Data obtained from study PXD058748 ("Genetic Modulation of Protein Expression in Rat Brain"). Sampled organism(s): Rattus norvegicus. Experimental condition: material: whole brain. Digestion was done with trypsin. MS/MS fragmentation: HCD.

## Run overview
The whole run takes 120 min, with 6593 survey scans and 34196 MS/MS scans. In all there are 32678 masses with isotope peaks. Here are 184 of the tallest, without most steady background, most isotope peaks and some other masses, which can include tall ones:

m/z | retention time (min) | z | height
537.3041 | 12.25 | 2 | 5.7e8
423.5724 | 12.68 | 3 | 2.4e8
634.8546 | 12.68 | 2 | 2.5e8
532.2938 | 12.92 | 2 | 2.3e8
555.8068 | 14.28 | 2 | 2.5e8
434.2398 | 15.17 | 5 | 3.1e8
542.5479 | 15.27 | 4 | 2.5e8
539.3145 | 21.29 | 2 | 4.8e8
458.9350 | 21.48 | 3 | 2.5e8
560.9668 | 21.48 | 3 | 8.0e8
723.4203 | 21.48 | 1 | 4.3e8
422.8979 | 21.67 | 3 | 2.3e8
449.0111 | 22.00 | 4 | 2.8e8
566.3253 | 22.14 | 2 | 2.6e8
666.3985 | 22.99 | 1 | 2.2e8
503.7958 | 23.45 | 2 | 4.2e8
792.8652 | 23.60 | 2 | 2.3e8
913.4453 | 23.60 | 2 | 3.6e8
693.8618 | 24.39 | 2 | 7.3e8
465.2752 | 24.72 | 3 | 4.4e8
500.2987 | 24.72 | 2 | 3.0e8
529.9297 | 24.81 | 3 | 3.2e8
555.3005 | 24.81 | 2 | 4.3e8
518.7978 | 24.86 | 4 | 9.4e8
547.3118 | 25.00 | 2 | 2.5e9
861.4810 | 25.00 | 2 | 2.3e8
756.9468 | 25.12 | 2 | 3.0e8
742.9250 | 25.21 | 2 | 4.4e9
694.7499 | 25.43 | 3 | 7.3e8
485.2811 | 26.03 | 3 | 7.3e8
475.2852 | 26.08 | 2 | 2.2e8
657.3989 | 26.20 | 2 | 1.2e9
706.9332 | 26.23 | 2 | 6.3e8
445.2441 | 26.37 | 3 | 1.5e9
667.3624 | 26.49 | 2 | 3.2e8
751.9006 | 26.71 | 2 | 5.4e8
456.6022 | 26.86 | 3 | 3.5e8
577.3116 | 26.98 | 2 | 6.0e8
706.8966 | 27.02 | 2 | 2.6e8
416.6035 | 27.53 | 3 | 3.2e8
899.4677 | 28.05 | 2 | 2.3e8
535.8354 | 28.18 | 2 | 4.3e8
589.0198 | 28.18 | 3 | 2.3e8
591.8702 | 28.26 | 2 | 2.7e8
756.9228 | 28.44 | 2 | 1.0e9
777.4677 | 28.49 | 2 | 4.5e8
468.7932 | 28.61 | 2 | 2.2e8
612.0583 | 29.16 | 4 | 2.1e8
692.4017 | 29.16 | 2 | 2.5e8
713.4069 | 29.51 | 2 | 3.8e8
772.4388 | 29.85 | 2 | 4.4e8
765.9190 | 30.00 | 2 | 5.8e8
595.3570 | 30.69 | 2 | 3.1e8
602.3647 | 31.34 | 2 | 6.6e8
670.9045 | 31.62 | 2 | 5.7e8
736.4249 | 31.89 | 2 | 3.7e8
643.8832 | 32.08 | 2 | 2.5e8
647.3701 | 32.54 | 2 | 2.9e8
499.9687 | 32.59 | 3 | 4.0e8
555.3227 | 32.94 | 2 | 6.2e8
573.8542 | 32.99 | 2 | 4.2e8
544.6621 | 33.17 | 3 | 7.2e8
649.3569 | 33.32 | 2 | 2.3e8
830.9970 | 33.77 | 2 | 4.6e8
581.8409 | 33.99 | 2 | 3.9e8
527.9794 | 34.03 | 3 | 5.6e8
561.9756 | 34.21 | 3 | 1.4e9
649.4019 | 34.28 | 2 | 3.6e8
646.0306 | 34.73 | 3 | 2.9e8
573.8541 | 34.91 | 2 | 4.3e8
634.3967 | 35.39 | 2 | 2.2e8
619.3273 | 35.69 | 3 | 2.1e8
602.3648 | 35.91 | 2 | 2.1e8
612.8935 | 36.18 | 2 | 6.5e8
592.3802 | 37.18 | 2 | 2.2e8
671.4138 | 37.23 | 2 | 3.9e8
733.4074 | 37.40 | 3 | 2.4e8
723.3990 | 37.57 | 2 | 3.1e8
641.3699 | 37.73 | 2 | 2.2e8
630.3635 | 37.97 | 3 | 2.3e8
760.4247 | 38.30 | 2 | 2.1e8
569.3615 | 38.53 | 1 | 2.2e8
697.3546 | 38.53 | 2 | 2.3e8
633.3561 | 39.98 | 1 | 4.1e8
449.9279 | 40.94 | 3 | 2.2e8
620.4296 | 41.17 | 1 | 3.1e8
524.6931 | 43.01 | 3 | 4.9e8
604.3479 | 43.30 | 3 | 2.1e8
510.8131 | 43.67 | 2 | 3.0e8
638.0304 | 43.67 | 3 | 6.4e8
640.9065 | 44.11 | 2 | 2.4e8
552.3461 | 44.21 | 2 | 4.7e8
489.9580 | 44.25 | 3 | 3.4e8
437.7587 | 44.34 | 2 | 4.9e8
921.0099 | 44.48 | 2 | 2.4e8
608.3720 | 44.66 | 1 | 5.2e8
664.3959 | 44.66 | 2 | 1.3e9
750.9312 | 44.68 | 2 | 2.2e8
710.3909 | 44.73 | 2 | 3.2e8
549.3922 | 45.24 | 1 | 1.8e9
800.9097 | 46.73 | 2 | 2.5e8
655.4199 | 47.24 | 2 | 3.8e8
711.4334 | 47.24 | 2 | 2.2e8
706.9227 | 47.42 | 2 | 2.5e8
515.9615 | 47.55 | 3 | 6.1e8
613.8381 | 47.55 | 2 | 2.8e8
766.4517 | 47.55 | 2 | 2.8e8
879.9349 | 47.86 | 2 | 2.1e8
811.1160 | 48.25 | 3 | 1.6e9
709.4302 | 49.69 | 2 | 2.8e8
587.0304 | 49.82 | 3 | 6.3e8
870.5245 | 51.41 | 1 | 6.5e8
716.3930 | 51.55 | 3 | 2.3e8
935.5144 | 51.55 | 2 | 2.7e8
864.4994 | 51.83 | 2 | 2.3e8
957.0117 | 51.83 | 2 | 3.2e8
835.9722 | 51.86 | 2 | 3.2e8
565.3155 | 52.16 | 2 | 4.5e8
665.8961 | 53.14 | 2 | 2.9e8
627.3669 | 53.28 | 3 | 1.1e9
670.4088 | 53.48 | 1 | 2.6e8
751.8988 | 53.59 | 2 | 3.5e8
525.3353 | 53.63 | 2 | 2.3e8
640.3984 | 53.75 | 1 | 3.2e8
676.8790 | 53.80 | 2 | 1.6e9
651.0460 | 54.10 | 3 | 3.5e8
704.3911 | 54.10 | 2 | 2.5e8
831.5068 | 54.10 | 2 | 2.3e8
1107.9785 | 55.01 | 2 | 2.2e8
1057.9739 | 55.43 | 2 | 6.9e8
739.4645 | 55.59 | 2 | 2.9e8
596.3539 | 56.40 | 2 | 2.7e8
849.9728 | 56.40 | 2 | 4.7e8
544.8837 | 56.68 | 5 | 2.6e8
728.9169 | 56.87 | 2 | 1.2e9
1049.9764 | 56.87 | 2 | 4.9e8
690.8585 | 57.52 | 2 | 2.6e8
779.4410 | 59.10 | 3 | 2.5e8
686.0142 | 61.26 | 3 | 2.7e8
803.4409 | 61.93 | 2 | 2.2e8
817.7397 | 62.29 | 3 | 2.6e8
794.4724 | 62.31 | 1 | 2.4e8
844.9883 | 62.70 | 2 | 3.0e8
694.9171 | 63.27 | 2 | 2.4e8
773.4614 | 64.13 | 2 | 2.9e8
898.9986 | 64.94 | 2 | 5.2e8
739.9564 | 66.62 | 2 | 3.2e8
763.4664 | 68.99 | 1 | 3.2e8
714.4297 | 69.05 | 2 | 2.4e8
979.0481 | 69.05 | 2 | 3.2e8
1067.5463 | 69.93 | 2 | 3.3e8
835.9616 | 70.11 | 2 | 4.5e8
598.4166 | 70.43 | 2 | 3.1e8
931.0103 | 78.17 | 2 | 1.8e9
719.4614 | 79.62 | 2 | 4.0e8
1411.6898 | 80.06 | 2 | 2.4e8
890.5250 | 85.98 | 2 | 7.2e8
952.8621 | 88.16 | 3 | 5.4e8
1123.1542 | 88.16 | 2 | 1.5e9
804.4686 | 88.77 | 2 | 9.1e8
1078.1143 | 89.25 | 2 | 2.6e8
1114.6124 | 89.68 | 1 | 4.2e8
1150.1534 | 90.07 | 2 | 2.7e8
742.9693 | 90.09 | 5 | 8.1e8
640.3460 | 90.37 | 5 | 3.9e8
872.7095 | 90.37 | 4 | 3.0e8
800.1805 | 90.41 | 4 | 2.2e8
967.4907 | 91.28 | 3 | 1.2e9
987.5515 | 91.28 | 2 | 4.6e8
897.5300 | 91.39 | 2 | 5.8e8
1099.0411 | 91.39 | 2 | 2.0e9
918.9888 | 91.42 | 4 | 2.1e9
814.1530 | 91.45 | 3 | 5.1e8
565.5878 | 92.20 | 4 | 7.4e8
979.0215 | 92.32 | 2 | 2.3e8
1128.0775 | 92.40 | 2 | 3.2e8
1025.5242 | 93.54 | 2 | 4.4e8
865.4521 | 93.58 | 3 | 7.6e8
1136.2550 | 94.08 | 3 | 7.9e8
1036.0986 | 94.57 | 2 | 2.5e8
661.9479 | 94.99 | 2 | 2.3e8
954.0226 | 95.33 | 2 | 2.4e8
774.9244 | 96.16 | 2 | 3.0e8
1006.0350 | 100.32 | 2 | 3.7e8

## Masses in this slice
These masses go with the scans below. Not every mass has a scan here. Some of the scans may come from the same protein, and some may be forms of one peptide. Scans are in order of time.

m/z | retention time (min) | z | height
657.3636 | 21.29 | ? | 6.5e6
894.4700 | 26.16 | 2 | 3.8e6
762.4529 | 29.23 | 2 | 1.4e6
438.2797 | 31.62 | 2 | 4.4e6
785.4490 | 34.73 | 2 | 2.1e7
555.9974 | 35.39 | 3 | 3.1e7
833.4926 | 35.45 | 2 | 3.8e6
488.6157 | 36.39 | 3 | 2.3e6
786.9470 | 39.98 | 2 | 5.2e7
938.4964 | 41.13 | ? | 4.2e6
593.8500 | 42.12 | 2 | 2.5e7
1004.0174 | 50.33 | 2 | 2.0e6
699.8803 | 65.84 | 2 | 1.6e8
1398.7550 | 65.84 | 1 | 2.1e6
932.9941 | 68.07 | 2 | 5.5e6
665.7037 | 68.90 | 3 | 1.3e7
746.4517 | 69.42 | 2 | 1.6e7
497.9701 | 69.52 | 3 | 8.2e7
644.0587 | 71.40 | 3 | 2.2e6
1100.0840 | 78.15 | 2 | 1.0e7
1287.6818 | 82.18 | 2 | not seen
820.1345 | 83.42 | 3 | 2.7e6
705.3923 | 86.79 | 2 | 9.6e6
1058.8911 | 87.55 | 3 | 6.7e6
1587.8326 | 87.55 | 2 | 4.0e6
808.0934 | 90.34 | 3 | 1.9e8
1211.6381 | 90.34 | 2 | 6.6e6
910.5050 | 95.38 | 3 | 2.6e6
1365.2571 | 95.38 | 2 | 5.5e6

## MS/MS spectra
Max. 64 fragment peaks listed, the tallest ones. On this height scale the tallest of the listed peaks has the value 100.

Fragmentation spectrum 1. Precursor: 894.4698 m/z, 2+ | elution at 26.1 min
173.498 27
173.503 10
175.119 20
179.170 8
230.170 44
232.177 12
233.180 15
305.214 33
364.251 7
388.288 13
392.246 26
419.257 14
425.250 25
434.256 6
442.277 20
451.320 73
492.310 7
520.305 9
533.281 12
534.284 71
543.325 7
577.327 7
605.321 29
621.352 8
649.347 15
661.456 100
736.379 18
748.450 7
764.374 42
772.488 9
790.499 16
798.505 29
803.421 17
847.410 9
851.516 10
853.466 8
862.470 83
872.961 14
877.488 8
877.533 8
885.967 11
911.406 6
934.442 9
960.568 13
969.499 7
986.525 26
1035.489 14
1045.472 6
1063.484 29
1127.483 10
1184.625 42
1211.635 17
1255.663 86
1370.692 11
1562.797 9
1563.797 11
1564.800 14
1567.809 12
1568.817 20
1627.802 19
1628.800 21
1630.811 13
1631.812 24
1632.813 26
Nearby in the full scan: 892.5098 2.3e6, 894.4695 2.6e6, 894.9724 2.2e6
Call: [TMTpro]-SQEDM[Oxidation]SEPLK[TMTpro]
Probability correct: 0.99
Peak annotations: y3 (661.46), p-CH4SO^2 (862.47), y1 (451.32), b4 (764.37), tag ion (305.21), b7-CH4SO (1063.48), b1 (392.25), a4 (736.38), y4 (790.50), b3 (649.35), y6-CH4SO (960.57), b7 (1127.48), b5-CH4SO (847.41), b2 (520.31), b6-CH4SO (934.44), y4-H2O (772.49), a3 (621.35), y5 (877.53), a2 (492.31), a1 (364.25), b5 (911.41)

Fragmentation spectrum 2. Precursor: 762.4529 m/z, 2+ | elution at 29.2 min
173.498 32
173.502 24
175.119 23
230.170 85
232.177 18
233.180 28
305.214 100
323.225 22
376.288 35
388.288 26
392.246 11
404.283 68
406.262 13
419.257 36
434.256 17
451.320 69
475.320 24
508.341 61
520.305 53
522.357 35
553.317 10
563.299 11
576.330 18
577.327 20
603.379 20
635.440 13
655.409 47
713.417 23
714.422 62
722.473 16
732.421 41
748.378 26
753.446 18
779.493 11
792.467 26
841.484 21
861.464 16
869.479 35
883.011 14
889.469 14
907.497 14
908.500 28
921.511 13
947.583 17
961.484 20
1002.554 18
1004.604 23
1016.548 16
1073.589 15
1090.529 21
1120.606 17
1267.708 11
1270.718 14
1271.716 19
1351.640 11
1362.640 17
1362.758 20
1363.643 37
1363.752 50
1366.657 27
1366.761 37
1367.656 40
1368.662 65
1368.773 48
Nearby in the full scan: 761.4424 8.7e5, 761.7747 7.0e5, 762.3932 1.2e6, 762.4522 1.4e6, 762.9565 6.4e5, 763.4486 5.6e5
Call: [TMTpro]-NTGPAGSIAK[TMTpro]
Probability correct: 0.99
Peak annotations: tag ion (305.21), y1 (451.32), b2 (520.31), b1 (419.26), y2 (522.36), y8 (1004.60), b3 (577.33), b8 (1002.55), p-H2O^2 (753.45), y7 (947.58), y4 (722.47), b9 (1073.59), b7 (889.47), y3 (635.44), y5 (779.49)
Likely co-fragmented peptide: [TMTpro]-VAQEHFGK[TMTpro] (2+, m/z 762.44): b2 (475.32), y2 (508.34), b3 (603.38), y3 (655.41), b4 (732.42), y4 (792.47), b5 (869.48), y5 (921.51), b6 (1016.55), y7 (1120.61)

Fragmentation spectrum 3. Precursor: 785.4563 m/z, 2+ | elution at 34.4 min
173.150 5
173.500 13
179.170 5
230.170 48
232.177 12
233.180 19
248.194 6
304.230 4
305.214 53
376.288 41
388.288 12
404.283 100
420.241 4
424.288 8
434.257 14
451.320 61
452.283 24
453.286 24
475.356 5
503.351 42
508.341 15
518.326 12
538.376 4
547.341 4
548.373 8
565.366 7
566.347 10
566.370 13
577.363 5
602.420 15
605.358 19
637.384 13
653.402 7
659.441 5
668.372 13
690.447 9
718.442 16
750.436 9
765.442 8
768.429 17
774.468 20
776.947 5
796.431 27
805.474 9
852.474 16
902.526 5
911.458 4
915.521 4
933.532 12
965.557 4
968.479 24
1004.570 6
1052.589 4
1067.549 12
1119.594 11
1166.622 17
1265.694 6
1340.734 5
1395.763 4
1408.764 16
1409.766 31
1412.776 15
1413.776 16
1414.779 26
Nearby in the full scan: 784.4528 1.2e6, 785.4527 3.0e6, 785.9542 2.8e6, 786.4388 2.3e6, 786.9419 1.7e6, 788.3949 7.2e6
Call: [TMTpro]-VNSLSQADK[TMTpro]
Probability correct: 0.99
Peak annotations: b1 (404.28), y1 (451.32), tag ion (305.21), a1 (376.29), b3 (605.36), y5 (852.47), b4 (718.44), y3 (637.38), b2 (518.33), b6 (933.53), b8 (1119.59), y2 (566.35), a4 (690.45), b5 (805.47), y4 (765.44), b7 (1004.57), p-NH3^2 (776.95), a3 (577.36), b6-H2O (915.52), y7 (1052.59), y6 (965.56)

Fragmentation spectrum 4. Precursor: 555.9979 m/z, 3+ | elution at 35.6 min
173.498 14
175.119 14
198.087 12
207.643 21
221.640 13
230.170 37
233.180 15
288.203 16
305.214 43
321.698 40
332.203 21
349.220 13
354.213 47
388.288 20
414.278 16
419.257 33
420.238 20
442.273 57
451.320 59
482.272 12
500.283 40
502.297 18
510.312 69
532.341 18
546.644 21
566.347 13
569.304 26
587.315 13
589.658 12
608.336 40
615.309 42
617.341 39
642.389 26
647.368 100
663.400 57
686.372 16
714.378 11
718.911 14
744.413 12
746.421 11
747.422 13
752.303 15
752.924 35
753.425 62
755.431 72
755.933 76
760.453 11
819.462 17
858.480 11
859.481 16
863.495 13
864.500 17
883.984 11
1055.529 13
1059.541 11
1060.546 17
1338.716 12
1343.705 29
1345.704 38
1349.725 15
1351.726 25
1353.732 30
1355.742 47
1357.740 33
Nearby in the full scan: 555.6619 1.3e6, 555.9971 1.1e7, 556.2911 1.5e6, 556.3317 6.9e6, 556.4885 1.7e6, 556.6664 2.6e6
Call: [TMTpro]-NLDISRPDK[TMTpro]
Probability correct: 0.99
Peak annotations: b3 (647.37), y6^2 (510.31), y1 (451.32), y3 (663.40), tag ion (305.21), b8^2 (608.34), b1 (419.26), y3^2 (332.20), b2 (532.34), b6^2 (502.30), y2 (566.35), b4 (760.45)

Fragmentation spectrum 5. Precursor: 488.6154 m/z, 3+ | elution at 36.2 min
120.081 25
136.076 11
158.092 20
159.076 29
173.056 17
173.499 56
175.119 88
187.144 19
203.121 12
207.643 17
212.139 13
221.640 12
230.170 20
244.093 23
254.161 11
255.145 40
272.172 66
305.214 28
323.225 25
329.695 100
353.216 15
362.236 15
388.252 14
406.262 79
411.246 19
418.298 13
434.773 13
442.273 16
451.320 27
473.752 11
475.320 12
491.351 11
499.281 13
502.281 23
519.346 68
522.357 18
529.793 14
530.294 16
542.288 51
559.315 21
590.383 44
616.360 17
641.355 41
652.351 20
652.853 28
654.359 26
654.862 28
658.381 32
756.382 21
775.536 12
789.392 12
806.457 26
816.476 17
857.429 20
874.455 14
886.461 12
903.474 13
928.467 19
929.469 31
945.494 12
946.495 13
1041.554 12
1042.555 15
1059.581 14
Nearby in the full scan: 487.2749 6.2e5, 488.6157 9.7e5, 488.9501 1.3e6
Call: [TMTpro]-TLATDVMRPR
Probability correct: 0.99
Peak annotations: y5^2 (329.70), y1 (175.12), b1 (406.26), b2 (519.35), y2 (272.17), y4-NH3 (542.29), b3 (590.38), y5-NH3 (641.36), y2-NH3 (255.15), y5 (658.38), tag ion (305.21), b5 (806.46), y4 (559.32), y6-NH3 (756.38), y7-NH3 (857.43), y1-NH3 (158.09), y8-NH3 (928.47), y3-NH3 (411.25), y9^2 13C (530.29), y9-NH3 13C (1042.56), y9^2 (529.79), y7 (874.46), y8 13C (946.50), y9-NH3 (1041.55), y8 (945.49), a2 (491.35), y2-H2O (254.16)

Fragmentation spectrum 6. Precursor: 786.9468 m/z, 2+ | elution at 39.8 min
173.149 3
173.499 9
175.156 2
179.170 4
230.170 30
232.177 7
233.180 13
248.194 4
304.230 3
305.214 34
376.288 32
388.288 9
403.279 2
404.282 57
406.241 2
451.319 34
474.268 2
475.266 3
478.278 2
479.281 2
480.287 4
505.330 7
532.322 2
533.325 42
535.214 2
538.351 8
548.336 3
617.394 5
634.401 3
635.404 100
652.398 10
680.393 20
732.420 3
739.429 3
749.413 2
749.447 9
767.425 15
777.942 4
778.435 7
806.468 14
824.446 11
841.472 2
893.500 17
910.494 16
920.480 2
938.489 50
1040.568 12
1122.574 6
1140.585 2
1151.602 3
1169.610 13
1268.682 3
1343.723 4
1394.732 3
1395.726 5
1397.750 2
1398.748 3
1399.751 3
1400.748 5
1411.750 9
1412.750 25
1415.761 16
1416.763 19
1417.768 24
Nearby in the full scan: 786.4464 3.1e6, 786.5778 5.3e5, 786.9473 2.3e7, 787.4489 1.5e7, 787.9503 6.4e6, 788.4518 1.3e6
Call: [TMTpro]-VEFSGNPSK[TMTpro]
Probability correct: 0.99
Peak annotations: y3 (635.40), b1 (404.28), b6 (938.49), b2 (533.33), y1 (451.32), tag ion (305.21), a1 (376.29), b3 (680.39), y6 (893.50), a6 (910.49), b4 (767.43), y5 (806.47), y8 (1169.61), y7 (1040.57), b5 (824.45), a3 (652.40), y4 (749.45), y2 (538.35), p-NH3^2 (778.44), a2 (505.33), b8 (1122.57), y3-H2O (617.39), p-H2O^2 (777.94), y4-NH3 (732.42), a4 (739.43), y8-H2O (1151.60), b4-H2O (749.41), b6-H2O (920.48)

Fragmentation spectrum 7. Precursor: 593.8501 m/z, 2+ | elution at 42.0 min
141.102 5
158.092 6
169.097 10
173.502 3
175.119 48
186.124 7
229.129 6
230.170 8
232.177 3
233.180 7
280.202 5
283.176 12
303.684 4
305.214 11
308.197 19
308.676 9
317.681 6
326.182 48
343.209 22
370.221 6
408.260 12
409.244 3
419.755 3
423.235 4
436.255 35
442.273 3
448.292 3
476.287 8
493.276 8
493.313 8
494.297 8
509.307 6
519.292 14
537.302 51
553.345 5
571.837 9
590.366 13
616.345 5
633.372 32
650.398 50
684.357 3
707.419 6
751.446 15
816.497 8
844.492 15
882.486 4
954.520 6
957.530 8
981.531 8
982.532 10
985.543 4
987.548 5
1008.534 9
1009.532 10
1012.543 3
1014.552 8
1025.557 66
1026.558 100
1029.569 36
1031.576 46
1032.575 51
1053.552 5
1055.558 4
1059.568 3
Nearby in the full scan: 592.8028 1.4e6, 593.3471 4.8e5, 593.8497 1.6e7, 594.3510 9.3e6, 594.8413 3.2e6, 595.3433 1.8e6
Call: [TMTpro]-MTPPLPAR
Probability correct: 0.99
Peak annotations: b2 (537.30), y6 (650.40), y1 (175.12), y3-NH3 (326.18), b1 (436.26), y6-NH3 (633.37), y3 (343.21), PPL internal (308.20), y7 (751.45), b5 (844.49), b2-H2O (519.29), a1 (408.26), tag ion (305.21), PPLPA internal (476.29), a5 (816.50), y1-NH3 (158.09), y2-NH3 (229.13), a2 (509.31), y5 (553.35), b3-H2O (616.35), TPPL internal (409.24)

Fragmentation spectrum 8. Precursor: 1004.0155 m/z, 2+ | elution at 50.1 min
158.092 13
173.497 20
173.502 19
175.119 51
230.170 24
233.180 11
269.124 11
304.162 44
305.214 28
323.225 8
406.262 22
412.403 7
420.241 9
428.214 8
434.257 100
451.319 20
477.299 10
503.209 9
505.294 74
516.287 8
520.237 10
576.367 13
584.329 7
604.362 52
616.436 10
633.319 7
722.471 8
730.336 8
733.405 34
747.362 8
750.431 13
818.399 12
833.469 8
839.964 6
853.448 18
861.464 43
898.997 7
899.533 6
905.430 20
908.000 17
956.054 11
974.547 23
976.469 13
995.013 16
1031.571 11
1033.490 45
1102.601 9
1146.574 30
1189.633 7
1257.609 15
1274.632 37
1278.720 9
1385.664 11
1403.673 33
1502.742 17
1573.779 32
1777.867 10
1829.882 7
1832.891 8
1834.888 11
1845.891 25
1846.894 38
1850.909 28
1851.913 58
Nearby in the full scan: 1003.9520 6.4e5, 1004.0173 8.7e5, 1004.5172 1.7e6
Call: [TMTpro]-EAVEQLGASANLSEER
Probability correct: 0.99
Peak annotations: b1 (434.26), b2 (505.29), b3 (604.36), y1 (175.12), y10 (1033.49), y2 (304.16), b5 (861.46), y12 (1274.63), b4 (733.41), y13 (1403.67), y15 (1573.78), y11 (1146.57), tag ion (305.21), b6 (974.55), a1 (406.26), y8 (905.43), y14 (1502.74), p-H2O^2 (995.01), y12-NH3 (1257.61), y9 (976.47), a3 (576.37), y1-NH3 (158.09), y7 (818.40), y13-H2O (1385.66), b7 (1031.57), y4 (520.24), a2 (477.30), b8 (1102.60), y4-NH3 (503.21), y6-NH3 (730.34), y6 (747.36), AVEQ internal (428.21), a5 (833.47), b9 (1189.63), y5 (633.32)

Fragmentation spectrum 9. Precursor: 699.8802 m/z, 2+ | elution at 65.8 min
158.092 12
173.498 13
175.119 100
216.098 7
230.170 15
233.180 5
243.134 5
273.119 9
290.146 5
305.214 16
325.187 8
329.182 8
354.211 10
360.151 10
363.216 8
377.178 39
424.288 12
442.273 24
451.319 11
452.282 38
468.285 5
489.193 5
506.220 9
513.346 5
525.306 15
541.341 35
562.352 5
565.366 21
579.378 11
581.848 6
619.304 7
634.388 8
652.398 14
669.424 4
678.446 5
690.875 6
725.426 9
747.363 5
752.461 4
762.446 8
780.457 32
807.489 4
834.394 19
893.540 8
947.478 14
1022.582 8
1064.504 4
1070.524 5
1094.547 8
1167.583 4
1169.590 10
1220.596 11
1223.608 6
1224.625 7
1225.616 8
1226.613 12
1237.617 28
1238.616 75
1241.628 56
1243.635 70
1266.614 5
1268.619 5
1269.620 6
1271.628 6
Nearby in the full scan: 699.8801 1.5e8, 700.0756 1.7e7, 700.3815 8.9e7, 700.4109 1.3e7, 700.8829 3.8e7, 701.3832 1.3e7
Call: [TMTpro]-FLSQIESDR
Probability correct: 0.99
Peak annotations: y1 (175.12), y3 (377.18), b1 (452.28), b4 (780.46), b2 (565.37), y7 (834.39), tag ion (305.21), b3 (652.40), y8 (947.48), y1-NH3 (158.09), a1 (424.29), y3-NH3 (360.15), y4 (506.22), y2-NH3 (273.12), b6 (1022.58), LSQ internal (329.18), b3-H2O (634.39), b5 (893.54), b4-H2O (762.45), y5 (619.30), SQ internal (216.10), p-H2O^2 (690.88), y4-NH3 (489.19), y2 (290.15), y6 (747.36), IE internal (243.13), a4 (752.46)

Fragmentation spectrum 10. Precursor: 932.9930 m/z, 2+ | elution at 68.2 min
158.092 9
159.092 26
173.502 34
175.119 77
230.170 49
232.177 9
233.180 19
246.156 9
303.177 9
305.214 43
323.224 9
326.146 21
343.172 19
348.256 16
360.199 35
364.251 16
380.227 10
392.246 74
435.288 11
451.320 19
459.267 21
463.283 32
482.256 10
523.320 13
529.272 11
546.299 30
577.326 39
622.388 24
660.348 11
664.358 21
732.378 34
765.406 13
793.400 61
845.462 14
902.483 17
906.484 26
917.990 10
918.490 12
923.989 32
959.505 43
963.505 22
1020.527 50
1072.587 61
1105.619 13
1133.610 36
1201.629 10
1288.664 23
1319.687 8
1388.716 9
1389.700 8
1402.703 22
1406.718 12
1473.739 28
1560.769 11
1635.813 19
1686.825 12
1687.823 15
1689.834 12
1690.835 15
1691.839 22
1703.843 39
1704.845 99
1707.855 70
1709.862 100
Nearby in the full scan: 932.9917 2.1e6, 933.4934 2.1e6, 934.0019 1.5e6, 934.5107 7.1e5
Call: [TMTpro]-SANSELGGIWSVGQR
Probability correct: 0.99
Peak annotations: y1 (175.12), b1 (392.25), b5 (793.40), y10 (1072.59), b8 (1020.53), tag ion (305.21), y9 (959.51), b3 (577.33), b9 (1133.61), y3 (360.20), y6 (732.38), p-H2O^2 (923.99), b2 (463.28), y5 (546.30), y14 (1473.74), b6 (906.48), immonium W (159.09), y12 (1288.66), b7 (963.51), y13 (1402.70), y4 (459.27), b4 (664.36), y3-NH3 (343.17), y8 (902.48), a1 (364.25), y7 (845.46), a5 (765.41), a9 (1105.62), b11 (1406.72), a2 (435.29), y5-NH3 (529.27), y11 (1201.63), y2 (303.18), y1-NH3 (158.09), b11-H2O (1388.72), b10 (1319.69), b11-NH3 (1389.70)

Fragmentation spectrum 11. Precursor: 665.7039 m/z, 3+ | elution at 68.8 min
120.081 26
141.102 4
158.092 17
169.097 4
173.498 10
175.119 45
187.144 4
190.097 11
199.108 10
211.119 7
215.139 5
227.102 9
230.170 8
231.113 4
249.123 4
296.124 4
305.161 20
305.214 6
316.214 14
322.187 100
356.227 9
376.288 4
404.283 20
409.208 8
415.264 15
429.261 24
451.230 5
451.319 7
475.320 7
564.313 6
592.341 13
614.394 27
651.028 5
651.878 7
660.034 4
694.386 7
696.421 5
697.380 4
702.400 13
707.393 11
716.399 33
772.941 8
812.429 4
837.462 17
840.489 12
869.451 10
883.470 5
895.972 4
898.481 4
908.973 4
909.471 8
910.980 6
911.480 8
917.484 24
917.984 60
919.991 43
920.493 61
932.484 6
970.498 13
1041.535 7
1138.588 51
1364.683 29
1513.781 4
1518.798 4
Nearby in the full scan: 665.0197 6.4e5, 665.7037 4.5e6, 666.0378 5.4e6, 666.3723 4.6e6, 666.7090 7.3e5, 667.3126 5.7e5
Call: no reliable match

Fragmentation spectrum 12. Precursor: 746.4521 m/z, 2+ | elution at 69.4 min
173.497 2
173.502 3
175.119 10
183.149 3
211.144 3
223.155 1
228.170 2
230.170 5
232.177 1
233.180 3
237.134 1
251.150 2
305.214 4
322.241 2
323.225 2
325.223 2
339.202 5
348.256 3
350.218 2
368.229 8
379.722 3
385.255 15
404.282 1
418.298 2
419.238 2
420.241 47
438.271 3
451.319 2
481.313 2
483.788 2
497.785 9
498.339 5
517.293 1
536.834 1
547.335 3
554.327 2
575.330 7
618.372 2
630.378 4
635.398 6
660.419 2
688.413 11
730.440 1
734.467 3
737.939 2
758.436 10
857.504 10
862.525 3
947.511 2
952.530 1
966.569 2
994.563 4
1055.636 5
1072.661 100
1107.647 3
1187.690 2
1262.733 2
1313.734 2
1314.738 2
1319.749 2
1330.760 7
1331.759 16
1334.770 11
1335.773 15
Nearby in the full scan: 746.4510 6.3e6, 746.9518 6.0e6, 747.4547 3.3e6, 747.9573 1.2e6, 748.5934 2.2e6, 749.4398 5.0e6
Call: [TMTpro]-DPLQVHLPLR
Probability correct: 0.99
Peak annotations: y9 (1072.66), b1 (420.24), y3 (385.26), PLQVHL internal (688.41), b5 (857.50), y1 (175.12), b4 (758.44), b6^2 (497.79), y3-NH3 (368.23), PLQVH internal (575.33), y5 (635.40), y4 (498.34), PLQ internal (339.20), y9-NH3 (1055.64), tag ion (305.21), b6 (994.56), b3 (630.38), y6 (734.47), PL internal (211.14), PLQV internal (438.27), PL-CO internal (183.15), y7 (862.53), b7 (1107.65), HL internal (251.15), b7^2 (554.33), VHL internal (350.22), y5-NH3 (618.37), p-NH3^2 (737.94), a6 (966.57), y4-NH3 (481.31), a4 (730.44), b2 (517.29), VH internal (237.13), HL-CO internal (223.16), y9^2 (536.83)

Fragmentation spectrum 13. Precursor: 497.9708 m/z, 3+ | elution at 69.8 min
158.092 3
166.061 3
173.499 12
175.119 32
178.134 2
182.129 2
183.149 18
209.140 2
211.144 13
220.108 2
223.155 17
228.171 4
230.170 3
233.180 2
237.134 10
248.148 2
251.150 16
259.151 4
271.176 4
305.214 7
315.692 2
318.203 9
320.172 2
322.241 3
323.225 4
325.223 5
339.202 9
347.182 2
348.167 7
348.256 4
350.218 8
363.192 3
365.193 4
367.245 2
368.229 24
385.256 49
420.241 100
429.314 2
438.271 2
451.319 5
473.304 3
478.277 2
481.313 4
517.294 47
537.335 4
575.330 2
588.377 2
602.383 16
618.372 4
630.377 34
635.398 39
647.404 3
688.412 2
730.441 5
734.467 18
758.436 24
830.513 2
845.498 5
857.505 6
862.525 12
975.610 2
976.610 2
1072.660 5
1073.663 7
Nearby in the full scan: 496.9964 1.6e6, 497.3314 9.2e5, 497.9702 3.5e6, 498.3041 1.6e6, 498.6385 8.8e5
Same neutral mass as scan 12, in a different charge state and at about the same time. Recurring here: that scan's b4, b5, y1, y3, y5, y6, y7 and y9.
Call: [TMTpro]-DPLQVHLPLR
Probability correct: 0.99
Peak annotations: b1 (420.24), y3 (385.26), b2 (517.29), y5 (635.40), b3 (630.38), y1 (175.12), y3-NH3 (368.23), b4 (758.44), PL-CO internal (183.15), y6 (734.47), HL-CO internal (223.16), HL internal (251.15), a3 (602.38), PL internal (211.14), y7 (862.53), VH internal (237.13), PLQ internal (339.20), y5^2 (318.20), VHL internal (350.22), tag ion (305.21), b5 (857.51), y7-NH3 (845.50), y9 (1072.66), a4 (730.44), QVH internal (365.19), y5-NH3 (618.37), y4-NH3 (481.31), y2-NH3 (271.18), y1-NH3 (158.09), VH-CO internal (209.14), y8 13C (976.61), PLQVH internal (575.33), y8 (975.61), y3-H2O (367.25), LQVH internal (478.28), PLQVHL internal (688.41), PLQV internal (438.27)

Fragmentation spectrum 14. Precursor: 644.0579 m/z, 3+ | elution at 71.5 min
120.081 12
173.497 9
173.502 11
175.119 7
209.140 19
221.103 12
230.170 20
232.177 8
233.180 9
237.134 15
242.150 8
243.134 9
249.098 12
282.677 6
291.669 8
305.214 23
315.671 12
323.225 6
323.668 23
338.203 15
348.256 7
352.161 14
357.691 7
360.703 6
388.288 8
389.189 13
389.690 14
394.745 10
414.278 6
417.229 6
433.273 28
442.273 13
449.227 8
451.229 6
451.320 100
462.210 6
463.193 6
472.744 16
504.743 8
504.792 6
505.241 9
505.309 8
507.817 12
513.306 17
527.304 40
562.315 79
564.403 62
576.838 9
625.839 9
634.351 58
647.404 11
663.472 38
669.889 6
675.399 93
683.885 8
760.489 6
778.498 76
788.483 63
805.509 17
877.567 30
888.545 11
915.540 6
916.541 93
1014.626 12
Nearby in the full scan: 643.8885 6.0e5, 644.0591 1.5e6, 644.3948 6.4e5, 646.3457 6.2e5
Call: [TMTpro]-QEILQHVDVIK[TMTpro]
Probability correct: 0.99
Peak annotations: y1 (451.32), b3 (675.40), b5 (916.54), b2 (562.32), y4 (778.50), b4 (788.48), y2 (564.40), b8^2 (634.35), b6^2 (527.30), y3 (663.47), y5 (877.57), b1 (433.27), tag ion (305.21), HV-CO internal (209.14), HV internal (237.13), HVD internal (352.16), y6^2 (507.82), y6 (1014.63), a3 (647.40), a5 (888.55), EI internal (243.13), b7^2 (576.84), b8-NH3^2 (625.84), b9^2 (683.89), LQ internal (242.15), y4-H2O (760.49), HVDV internal (451.23)

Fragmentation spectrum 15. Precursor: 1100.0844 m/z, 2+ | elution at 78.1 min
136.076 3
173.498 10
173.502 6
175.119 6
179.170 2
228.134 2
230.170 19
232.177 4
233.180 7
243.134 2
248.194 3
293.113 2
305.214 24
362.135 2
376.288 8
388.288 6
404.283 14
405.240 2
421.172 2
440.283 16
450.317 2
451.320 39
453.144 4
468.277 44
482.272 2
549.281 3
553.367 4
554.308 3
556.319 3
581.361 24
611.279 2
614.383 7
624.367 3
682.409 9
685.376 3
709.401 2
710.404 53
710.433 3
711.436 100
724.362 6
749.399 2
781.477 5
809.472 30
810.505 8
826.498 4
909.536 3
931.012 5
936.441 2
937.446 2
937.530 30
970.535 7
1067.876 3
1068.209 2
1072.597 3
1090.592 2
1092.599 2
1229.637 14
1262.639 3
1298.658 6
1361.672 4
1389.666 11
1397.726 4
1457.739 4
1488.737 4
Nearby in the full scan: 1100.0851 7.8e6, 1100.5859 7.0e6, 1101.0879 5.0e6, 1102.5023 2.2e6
Call: [TMTpro]-YLEVQYEC[Carbamidomethyl]VPYK[TMTpro]
Probability correct: 0.99
Peak annotations: y3 (711.44), b3 (710.40), b1 (468.28), y1 (451.32), b5 (937.53), b4 (809.47), b2 (581.36), tag ion (305.21), a1 (440.28), b7 (1229.64), b8 (1389.67), a3 (682.41), y4 (810.51), y2 (614.38), y5 (970.54), a4 (781.48), a8 (1361.67), a2 (553.37), b9 (1488.74), YEC[Carbamidomethyl] internal (453.14), a5 (909.54), immonium Y (136.08), y7 (1262.64), LE internal (243.13), QYE internal (421.17), VQ internal (228.13), YE internal (293.11)

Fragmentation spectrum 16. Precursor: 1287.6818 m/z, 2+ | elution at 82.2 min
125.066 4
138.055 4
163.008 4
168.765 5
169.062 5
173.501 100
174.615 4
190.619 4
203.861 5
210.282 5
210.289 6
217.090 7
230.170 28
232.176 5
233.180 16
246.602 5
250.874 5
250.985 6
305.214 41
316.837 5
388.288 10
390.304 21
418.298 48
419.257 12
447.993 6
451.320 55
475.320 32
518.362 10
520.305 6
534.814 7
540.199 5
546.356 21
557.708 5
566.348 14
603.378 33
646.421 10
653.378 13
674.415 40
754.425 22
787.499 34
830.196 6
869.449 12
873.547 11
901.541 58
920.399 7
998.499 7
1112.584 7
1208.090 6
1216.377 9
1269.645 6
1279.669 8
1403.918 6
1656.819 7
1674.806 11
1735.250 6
Call: [TMTpro]-LGAGALNPGSYASLEDTSDK[TMTpro]
Probability correct: 0.99
Peak annotations: b7 (901.54), y1 (451.32), b1 (418.30), tag ion (305.21), b5 (674.42), b6 (787.50), b4 (603.38), b2 (475.32), y4 (754.43), b3 (546.36), a1 (390.30), y2 (566.35), y3 (653.38), y5 (869.45), a7 (873.55), a5 (646.42), a3 (518.36), y6 (998.50), y9 (1269.65)

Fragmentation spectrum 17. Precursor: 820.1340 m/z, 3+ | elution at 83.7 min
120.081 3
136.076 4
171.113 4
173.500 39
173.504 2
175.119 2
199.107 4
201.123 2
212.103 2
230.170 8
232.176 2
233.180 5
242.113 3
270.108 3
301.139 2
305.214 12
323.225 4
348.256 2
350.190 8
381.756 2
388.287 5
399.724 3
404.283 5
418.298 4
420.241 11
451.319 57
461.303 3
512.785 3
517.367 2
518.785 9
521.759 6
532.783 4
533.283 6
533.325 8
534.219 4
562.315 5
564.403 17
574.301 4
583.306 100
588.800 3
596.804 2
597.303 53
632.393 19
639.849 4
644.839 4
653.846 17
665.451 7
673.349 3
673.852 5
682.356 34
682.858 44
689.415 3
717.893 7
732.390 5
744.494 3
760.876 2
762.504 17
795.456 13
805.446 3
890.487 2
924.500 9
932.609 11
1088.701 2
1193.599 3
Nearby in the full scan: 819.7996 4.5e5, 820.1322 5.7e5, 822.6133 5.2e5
Call: [TMTpro]-DIVYEM[Oxidation]GELGVLGPTIK[TMTpro]
Probability correct: 0.90
Peak annotations: y1 (451.32), b3 (632.39), y4 (762.50), y2 (564.40), b4 (795.46), tag ion (305.21), b1 (420.24), y6 (932.61), b5 (924.50), b2 (533.33), y3 (665.45), immonium Y (136.08), b8-CH4SO (1193.60), y4-H2O (744.49), y4^2 (381.76), y8 (1088.70)

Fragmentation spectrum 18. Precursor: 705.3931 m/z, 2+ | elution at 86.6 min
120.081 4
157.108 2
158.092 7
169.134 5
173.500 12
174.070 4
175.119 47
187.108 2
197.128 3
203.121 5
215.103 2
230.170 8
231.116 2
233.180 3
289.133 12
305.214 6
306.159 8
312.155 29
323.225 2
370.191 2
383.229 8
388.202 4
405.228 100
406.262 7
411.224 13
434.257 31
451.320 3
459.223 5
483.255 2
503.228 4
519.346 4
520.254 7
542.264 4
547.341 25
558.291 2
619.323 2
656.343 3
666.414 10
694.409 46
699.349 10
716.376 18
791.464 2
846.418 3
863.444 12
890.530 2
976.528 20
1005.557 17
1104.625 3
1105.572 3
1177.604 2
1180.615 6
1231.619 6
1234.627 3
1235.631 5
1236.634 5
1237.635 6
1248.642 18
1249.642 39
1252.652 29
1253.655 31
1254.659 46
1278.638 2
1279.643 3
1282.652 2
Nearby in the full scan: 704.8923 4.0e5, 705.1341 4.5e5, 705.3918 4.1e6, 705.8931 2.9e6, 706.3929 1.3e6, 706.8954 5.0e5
Call: [TMTpro]-ELFPVDVMR
Probability correct: 0.99
Peak annotations: y3 (405.23), y1 (175.12), b3 (694.41), b1 (434.26), PVD internal (312.16), b2 (547.34), y8 (976.53), y6 (716.38), b6 (1005.56), PVDV internal (411.22), y2-NH3 (289.13), y7 (863.44), y6-NH3 (699.35), a3 (666.41), y2 (306.16), a1 (406.26), y4 (520.25), y1-NH3 (158.09), tag ion (305.21), PV-CO internal (169.13), FPVD internal (459.22), VM-CO internal (203.12), immonium F (120.08), y3-NH3 (388.20), y4-NH3 (503.23), a2 (519.35), PVDVM internal (542.26), b7 (1104.63), y7-NH3 (846.42), PV internal (197.13), VD-CO internal (187.11), VM internal (231.12), VD internal (215.10), b5 (890.53), y1-H2O (157.11), y5 (619.32), b4 (791.46)

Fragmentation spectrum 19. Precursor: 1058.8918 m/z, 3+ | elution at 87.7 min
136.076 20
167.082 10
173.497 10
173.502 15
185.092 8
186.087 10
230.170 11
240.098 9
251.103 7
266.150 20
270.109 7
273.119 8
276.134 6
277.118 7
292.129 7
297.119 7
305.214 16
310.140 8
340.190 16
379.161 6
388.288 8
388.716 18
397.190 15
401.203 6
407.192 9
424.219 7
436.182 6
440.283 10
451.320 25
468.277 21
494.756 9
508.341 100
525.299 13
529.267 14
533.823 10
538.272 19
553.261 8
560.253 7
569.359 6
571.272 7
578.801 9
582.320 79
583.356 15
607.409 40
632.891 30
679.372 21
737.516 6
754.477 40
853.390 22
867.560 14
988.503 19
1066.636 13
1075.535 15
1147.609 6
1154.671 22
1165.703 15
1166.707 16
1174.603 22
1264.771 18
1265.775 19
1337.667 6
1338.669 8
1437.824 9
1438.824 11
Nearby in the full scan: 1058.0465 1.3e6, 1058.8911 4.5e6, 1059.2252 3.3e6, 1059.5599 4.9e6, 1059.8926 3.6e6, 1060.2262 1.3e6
Call: [TMTpro]-YGGPPPDSVYSGQQPSVGTEIFVGK[TMTpro]
Probability correct: 0.99
Peak annotations: y2 (508.34), b3 (582.32), y3 (607.41), y4 (754.48), y1 (451.32), y8 (1154.67), b9 (1174.60), b1 (468.28), b4 (679.37), immonium Y (136.08), b7 (988.50), tag ion (305.21), b8 (1075.54), y5 (867.56), b2 (525.30), y11 13C (1438.82), a1 (440.28), GQ internal (186.09), PS-H2O internal (167.08), PPPD internal (407.19), y11 (1437.82), PPD internal (310.14), SGQ internal (273.12), b10 13C (1338.67), PS internal (185.09), PSVGTE internal (571.27), YS internal (251.10), YSGQ internal (436.18), b10 (1337.67), GTEI internal (401.20)

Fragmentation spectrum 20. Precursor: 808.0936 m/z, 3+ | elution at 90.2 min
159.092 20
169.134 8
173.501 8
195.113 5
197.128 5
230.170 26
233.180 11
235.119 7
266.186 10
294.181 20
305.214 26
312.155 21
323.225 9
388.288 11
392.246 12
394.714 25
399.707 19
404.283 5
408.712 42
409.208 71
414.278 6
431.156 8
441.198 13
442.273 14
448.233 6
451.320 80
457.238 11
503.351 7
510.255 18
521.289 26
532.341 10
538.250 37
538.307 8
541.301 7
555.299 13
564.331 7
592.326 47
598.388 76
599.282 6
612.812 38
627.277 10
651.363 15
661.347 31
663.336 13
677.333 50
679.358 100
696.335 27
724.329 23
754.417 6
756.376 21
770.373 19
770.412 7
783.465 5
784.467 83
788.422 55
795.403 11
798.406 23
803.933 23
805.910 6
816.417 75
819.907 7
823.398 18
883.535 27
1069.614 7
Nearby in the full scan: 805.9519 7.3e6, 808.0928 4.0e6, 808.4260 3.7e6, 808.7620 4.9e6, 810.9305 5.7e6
Call: [TMTpro]-SEASHPPVDEWVWFK[TMTpro]
Probability correct: 0.99
Peak annotations: b4 (679.36), y3 (784.47), y1 (451.32), y2 (598.39), b5 (816.42), PPVD internal (409.21), a5 (788.42), b10^2 (677.33), b3 (592.33), b5^2 (408.71), b9^2 (612.81), PPVDE internal (538.25), b4-H2O (661.35), y4 (883.54), b2 (521.29), tag ion (305.21), y10^2 (803.93), b5-H2O (798.41), PPVDEW internal (724.33), PVD internal (312.16), immonium W (159.09), PPV internal (294.18), b11^2 (770.37), b5-H2O^2 (399.71), a4 (651.36), y4^2 (442.27), PVDE internal (441.20), b8^2 (555.30), b1 (392.25), b6^2 (457.24), PVDEW internal (627.28), PV-CO internal (169.13), DEW internal (431.16), y5 (1069.61), b12^2 (819.91), a3 (564.33), HP internal (235.12), b6-H2O^2 (448.23), PV internal (197.13), PP internal (195.11)

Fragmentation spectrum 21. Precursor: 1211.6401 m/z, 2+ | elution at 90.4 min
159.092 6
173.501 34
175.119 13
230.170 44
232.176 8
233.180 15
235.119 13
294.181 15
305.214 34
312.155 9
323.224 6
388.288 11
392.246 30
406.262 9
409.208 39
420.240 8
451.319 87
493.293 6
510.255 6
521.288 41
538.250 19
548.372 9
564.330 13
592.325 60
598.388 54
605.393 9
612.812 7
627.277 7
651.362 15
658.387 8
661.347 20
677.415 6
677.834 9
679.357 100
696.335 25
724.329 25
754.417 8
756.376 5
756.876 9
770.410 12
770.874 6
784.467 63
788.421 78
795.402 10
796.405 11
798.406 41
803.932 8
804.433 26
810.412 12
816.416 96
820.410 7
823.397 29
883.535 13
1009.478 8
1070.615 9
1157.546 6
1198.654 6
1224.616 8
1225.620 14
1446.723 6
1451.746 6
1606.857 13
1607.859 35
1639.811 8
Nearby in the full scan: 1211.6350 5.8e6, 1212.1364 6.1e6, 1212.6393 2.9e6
Same neutral mass as scan 20, in a different charge state and at about the same time. Shared peaks include that scan's b4, b5, b9^2, y1, y2, y3, y4 and y10^2.
Call: [TMTpro]-SEASHPPVDEWVWFK[TMTpro]
Probability correct: 0.99
Peak annotations: b4 (679.36), b5 (816.42), y1 (451.32), a5 (788.42), y3 (784.47), b3 (592.33), y2 (598.39), b5-H2O (798.41), b2 (521.29), PPVD internal (409.21), tag ion (305.21), b1 (392.25), PPVDEW internal (724.33), b4-H2O (661.35), PPVDE internal (538.25), PPV internal (294.18), a4 (651.36), HP internal (235.12), y4 (883.54), y10 (1606.86), a3 (564.33), PVD internal (312.16), y10^2 (803.93), b9 (1224.62), PVDEW internal (627.28), b9^2 (612.81), a2 (493.29), y6 (1198.65), immonium W (159.09)

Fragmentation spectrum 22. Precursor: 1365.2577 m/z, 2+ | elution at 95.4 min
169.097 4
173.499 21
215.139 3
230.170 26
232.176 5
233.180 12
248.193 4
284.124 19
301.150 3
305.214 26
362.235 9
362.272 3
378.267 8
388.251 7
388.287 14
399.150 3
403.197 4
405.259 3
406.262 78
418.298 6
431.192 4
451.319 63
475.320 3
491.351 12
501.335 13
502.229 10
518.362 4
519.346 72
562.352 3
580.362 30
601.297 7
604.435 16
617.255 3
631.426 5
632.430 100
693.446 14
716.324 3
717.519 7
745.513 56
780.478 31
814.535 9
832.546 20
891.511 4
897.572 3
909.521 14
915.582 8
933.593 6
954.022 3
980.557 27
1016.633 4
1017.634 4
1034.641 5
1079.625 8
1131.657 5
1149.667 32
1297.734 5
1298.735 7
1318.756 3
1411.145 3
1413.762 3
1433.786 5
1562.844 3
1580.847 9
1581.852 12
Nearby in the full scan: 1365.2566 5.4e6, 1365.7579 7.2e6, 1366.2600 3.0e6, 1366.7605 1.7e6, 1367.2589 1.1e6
Call: [TMTpro]-TILLSTTDPADFAVAESLEK[TMTpro]
Probability correct: 0.99
Peak annotations: b3 (632.43), b1 (406.26), b2 (519.35), y1 (451.32), b4 (745.51), b8 (1149.67), y4 (780.48), y2 (580.36), y6 (980.56), tag ion (305.21), b5 (832.55), DPA internal (284.12), a3 (604.44), y5 (909.52), y3 (693.45), b2-H2O (501.34), a2 (491.35), y12 13C (1581.85), PADFA internal (502.23), y12 (1580.85), b5-H2O (814.54), a1 (378.27), b6-H2O (915.58), y7 (1079.63), y9 13C (1298.74), a4 (717.52), PADFAV internal (601.30), b6 (933.59), b7 (1034.64), y9 (1297.73), b8-H2O (1131.66), b7-H2O 13C (1017.63), PA internal (169.10), PADF internal (431.19), y5-H2O (891.51), b7-H2O (1016.63), y2-H2O (562.35), DPAD internal (399.15), y12-H2O (1562.84)

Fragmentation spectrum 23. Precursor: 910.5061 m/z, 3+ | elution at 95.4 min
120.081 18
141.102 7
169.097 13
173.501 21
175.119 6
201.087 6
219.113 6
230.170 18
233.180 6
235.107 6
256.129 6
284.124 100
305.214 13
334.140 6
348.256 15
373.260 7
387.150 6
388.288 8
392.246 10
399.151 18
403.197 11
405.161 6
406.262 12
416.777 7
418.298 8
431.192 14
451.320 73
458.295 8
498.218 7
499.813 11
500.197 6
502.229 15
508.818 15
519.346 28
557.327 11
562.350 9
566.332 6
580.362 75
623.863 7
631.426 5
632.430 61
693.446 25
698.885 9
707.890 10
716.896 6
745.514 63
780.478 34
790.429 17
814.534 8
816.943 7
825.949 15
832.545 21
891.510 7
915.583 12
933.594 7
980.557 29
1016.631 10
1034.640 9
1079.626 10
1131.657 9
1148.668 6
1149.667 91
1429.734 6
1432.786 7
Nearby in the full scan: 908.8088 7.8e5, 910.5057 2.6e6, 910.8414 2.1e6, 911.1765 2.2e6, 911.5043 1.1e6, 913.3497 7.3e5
The same neutral mass as scan 22, at another charge and at about the same time. The peaks in common include that scan's b7, b8, y1, y2, y3, y4, y6 and y7.
Call: [TMTpro]-TILLSTTDPADFAVAESLEK[TMTpro]
Probability correct: 0.99
Peak annotations: DPA internal (284.12), b8 (1149.67), y2 (580.36), y1 (451.32), b4 (745.51), b3 (632.43), y4 (780.48), y6 (980.56), b2 (519.35), y3 (693.45), b5 (832.55), immonium F (120.08), DPAD internal (399.15), PADFA internal (502.23), PADF internal (431.19), tag ion (305.21), PA internal (169.10), b6-H2O (915.58), b1 (406.26), y7 (1079.63), b7-H2O (1016.63), y2-H2O (562.35), b8-H2O (1131.66), b7 (1034.64), b5-H2O (814.53), PA-CO internal (141.10), b11 (1432.79), b6 (933.59), y5-H2O (891.51), AE internal (201.09), FA internal (219.11), ADF internal (334.14), STTD internal (405.16)

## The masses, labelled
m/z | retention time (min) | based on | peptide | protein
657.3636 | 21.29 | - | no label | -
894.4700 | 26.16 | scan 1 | [TMTpro]-SQEDM[Oxidation]SEPLK[TMTpro] | Clasp2
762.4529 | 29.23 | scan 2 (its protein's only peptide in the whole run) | [TMTpro]-NTGPAGSIAK[TMTpro] | Dnaaf9 (rests on one peptide)
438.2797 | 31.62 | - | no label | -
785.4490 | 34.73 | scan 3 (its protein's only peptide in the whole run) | [TMTpro]-VNSLSQADK[TMTpro] | Pitrm1 (rests on one peptide)
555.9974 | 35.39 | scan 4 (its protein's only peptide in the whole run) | [TMTpro]-NLDISRPDK[TMTpro] | Stt3a (rests on one peptide)
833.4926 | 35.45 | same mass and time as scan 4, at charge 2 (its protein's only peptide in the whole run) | [TMTpro]-NLDISRPDK[TMTpro] | Stt3a (rests on one peptide)
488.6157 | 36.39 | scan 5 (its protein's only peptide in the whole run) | [TMTpro]-TLATDVMRPR | Clcn4 (rests on one peptide)
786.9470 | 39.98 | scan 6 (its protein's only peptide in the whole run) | [TMTpro]-VEFSGNPSK[TMTpro] | Scn2b (rests on one peptide)
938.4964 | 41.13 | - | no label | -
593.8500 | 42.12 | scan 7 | [TMTpro]-MTPPLPAR | Gfap
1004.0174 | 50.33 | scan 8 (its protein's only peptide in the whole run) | [TMTpro]-EAVEQLGASANLSEER | Commd5 (rests on one peptide)
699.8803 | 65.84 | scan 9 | [TMTpro]-FLSQIESDR | Hk1
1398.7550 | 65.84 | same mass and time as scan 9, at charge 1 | [TMTpro]-FLSQIESDR | Hk1
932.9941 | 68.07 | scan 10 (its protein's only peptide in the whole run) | [TMTpro]-SANSELGGIWSVGQR | Cops8 (rests on one peptide)
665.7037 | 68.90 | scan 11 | no label | -
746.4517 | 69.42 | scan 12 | [TMTpro]-DPLQVHLPLR | Mcu
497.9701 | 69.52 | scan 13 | [TMTpro]-DPLQVHLPLR | Mcu
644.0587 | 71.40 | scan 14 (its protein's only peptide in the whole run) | [TMTpro]-QEILQHVDVIK[TMTpro] | St8sia3 (rests on one peptide)
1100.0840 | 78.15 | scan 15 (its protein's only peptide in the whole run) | [TMTpro]-YLEVQYEC[Carbamidomethyl]VPYK[TMTpro] | Adgrl3 (rests on one peptide)
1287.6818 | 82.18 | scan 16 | [TMTpro]-LGAGALNPGSYASLEDTSDK[TMTpro] | Clasp2
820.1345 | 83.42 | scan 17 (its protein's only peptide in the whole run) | [TMTpro]-DIVYEM[Oxidation]GELGVLGPTIK[TMTpro] | Gcdh (rests on one peptide)
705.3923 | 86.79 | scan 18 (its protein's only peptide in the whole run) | [TMTpro]-ELFPVDVMR | Acad8 (rests on one peptide)
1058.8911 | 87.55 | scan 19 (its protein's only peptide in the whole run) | [TMTpro]-YGGPPPDSVYSGQQPSVGTEIFVGK[TMTpro] | Syncrip (rests on one peptide)
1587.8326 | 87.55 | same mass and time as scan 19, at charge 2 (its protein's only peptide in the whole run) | [TMTpro]-YGGPPPDSVYSGQQPSVGTEIFVGK[TMTpro] | Syncrip (rests on one peptide)
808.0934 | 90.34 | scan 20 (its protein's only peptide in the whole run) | [TMTpro]-SEASHPPVDEWVWFK[TMTpro] | Bsg (rests on one peptide)
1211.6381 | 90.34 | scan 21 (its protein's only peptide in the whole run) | [TMTpro]-SEASHPPVDEWVWFK[TMTpro] | Bsg (rests on one peptide)
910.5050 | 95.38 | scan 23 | [TMTpro]-TILLSTTDPADFAVAESLEK[TMTpro] | Afdn
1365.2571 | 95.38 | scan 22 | [TMTpro]-TILLSTTDPADFAVAESLEK[TMTpro] | Afdn

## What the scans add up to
- Scans 1 and 16: 2 peptides of CLIP-associating protein 2 (Clasp2, Q99JD4). These scans cover residues 401-420 and 947-956 of its 1286 residues.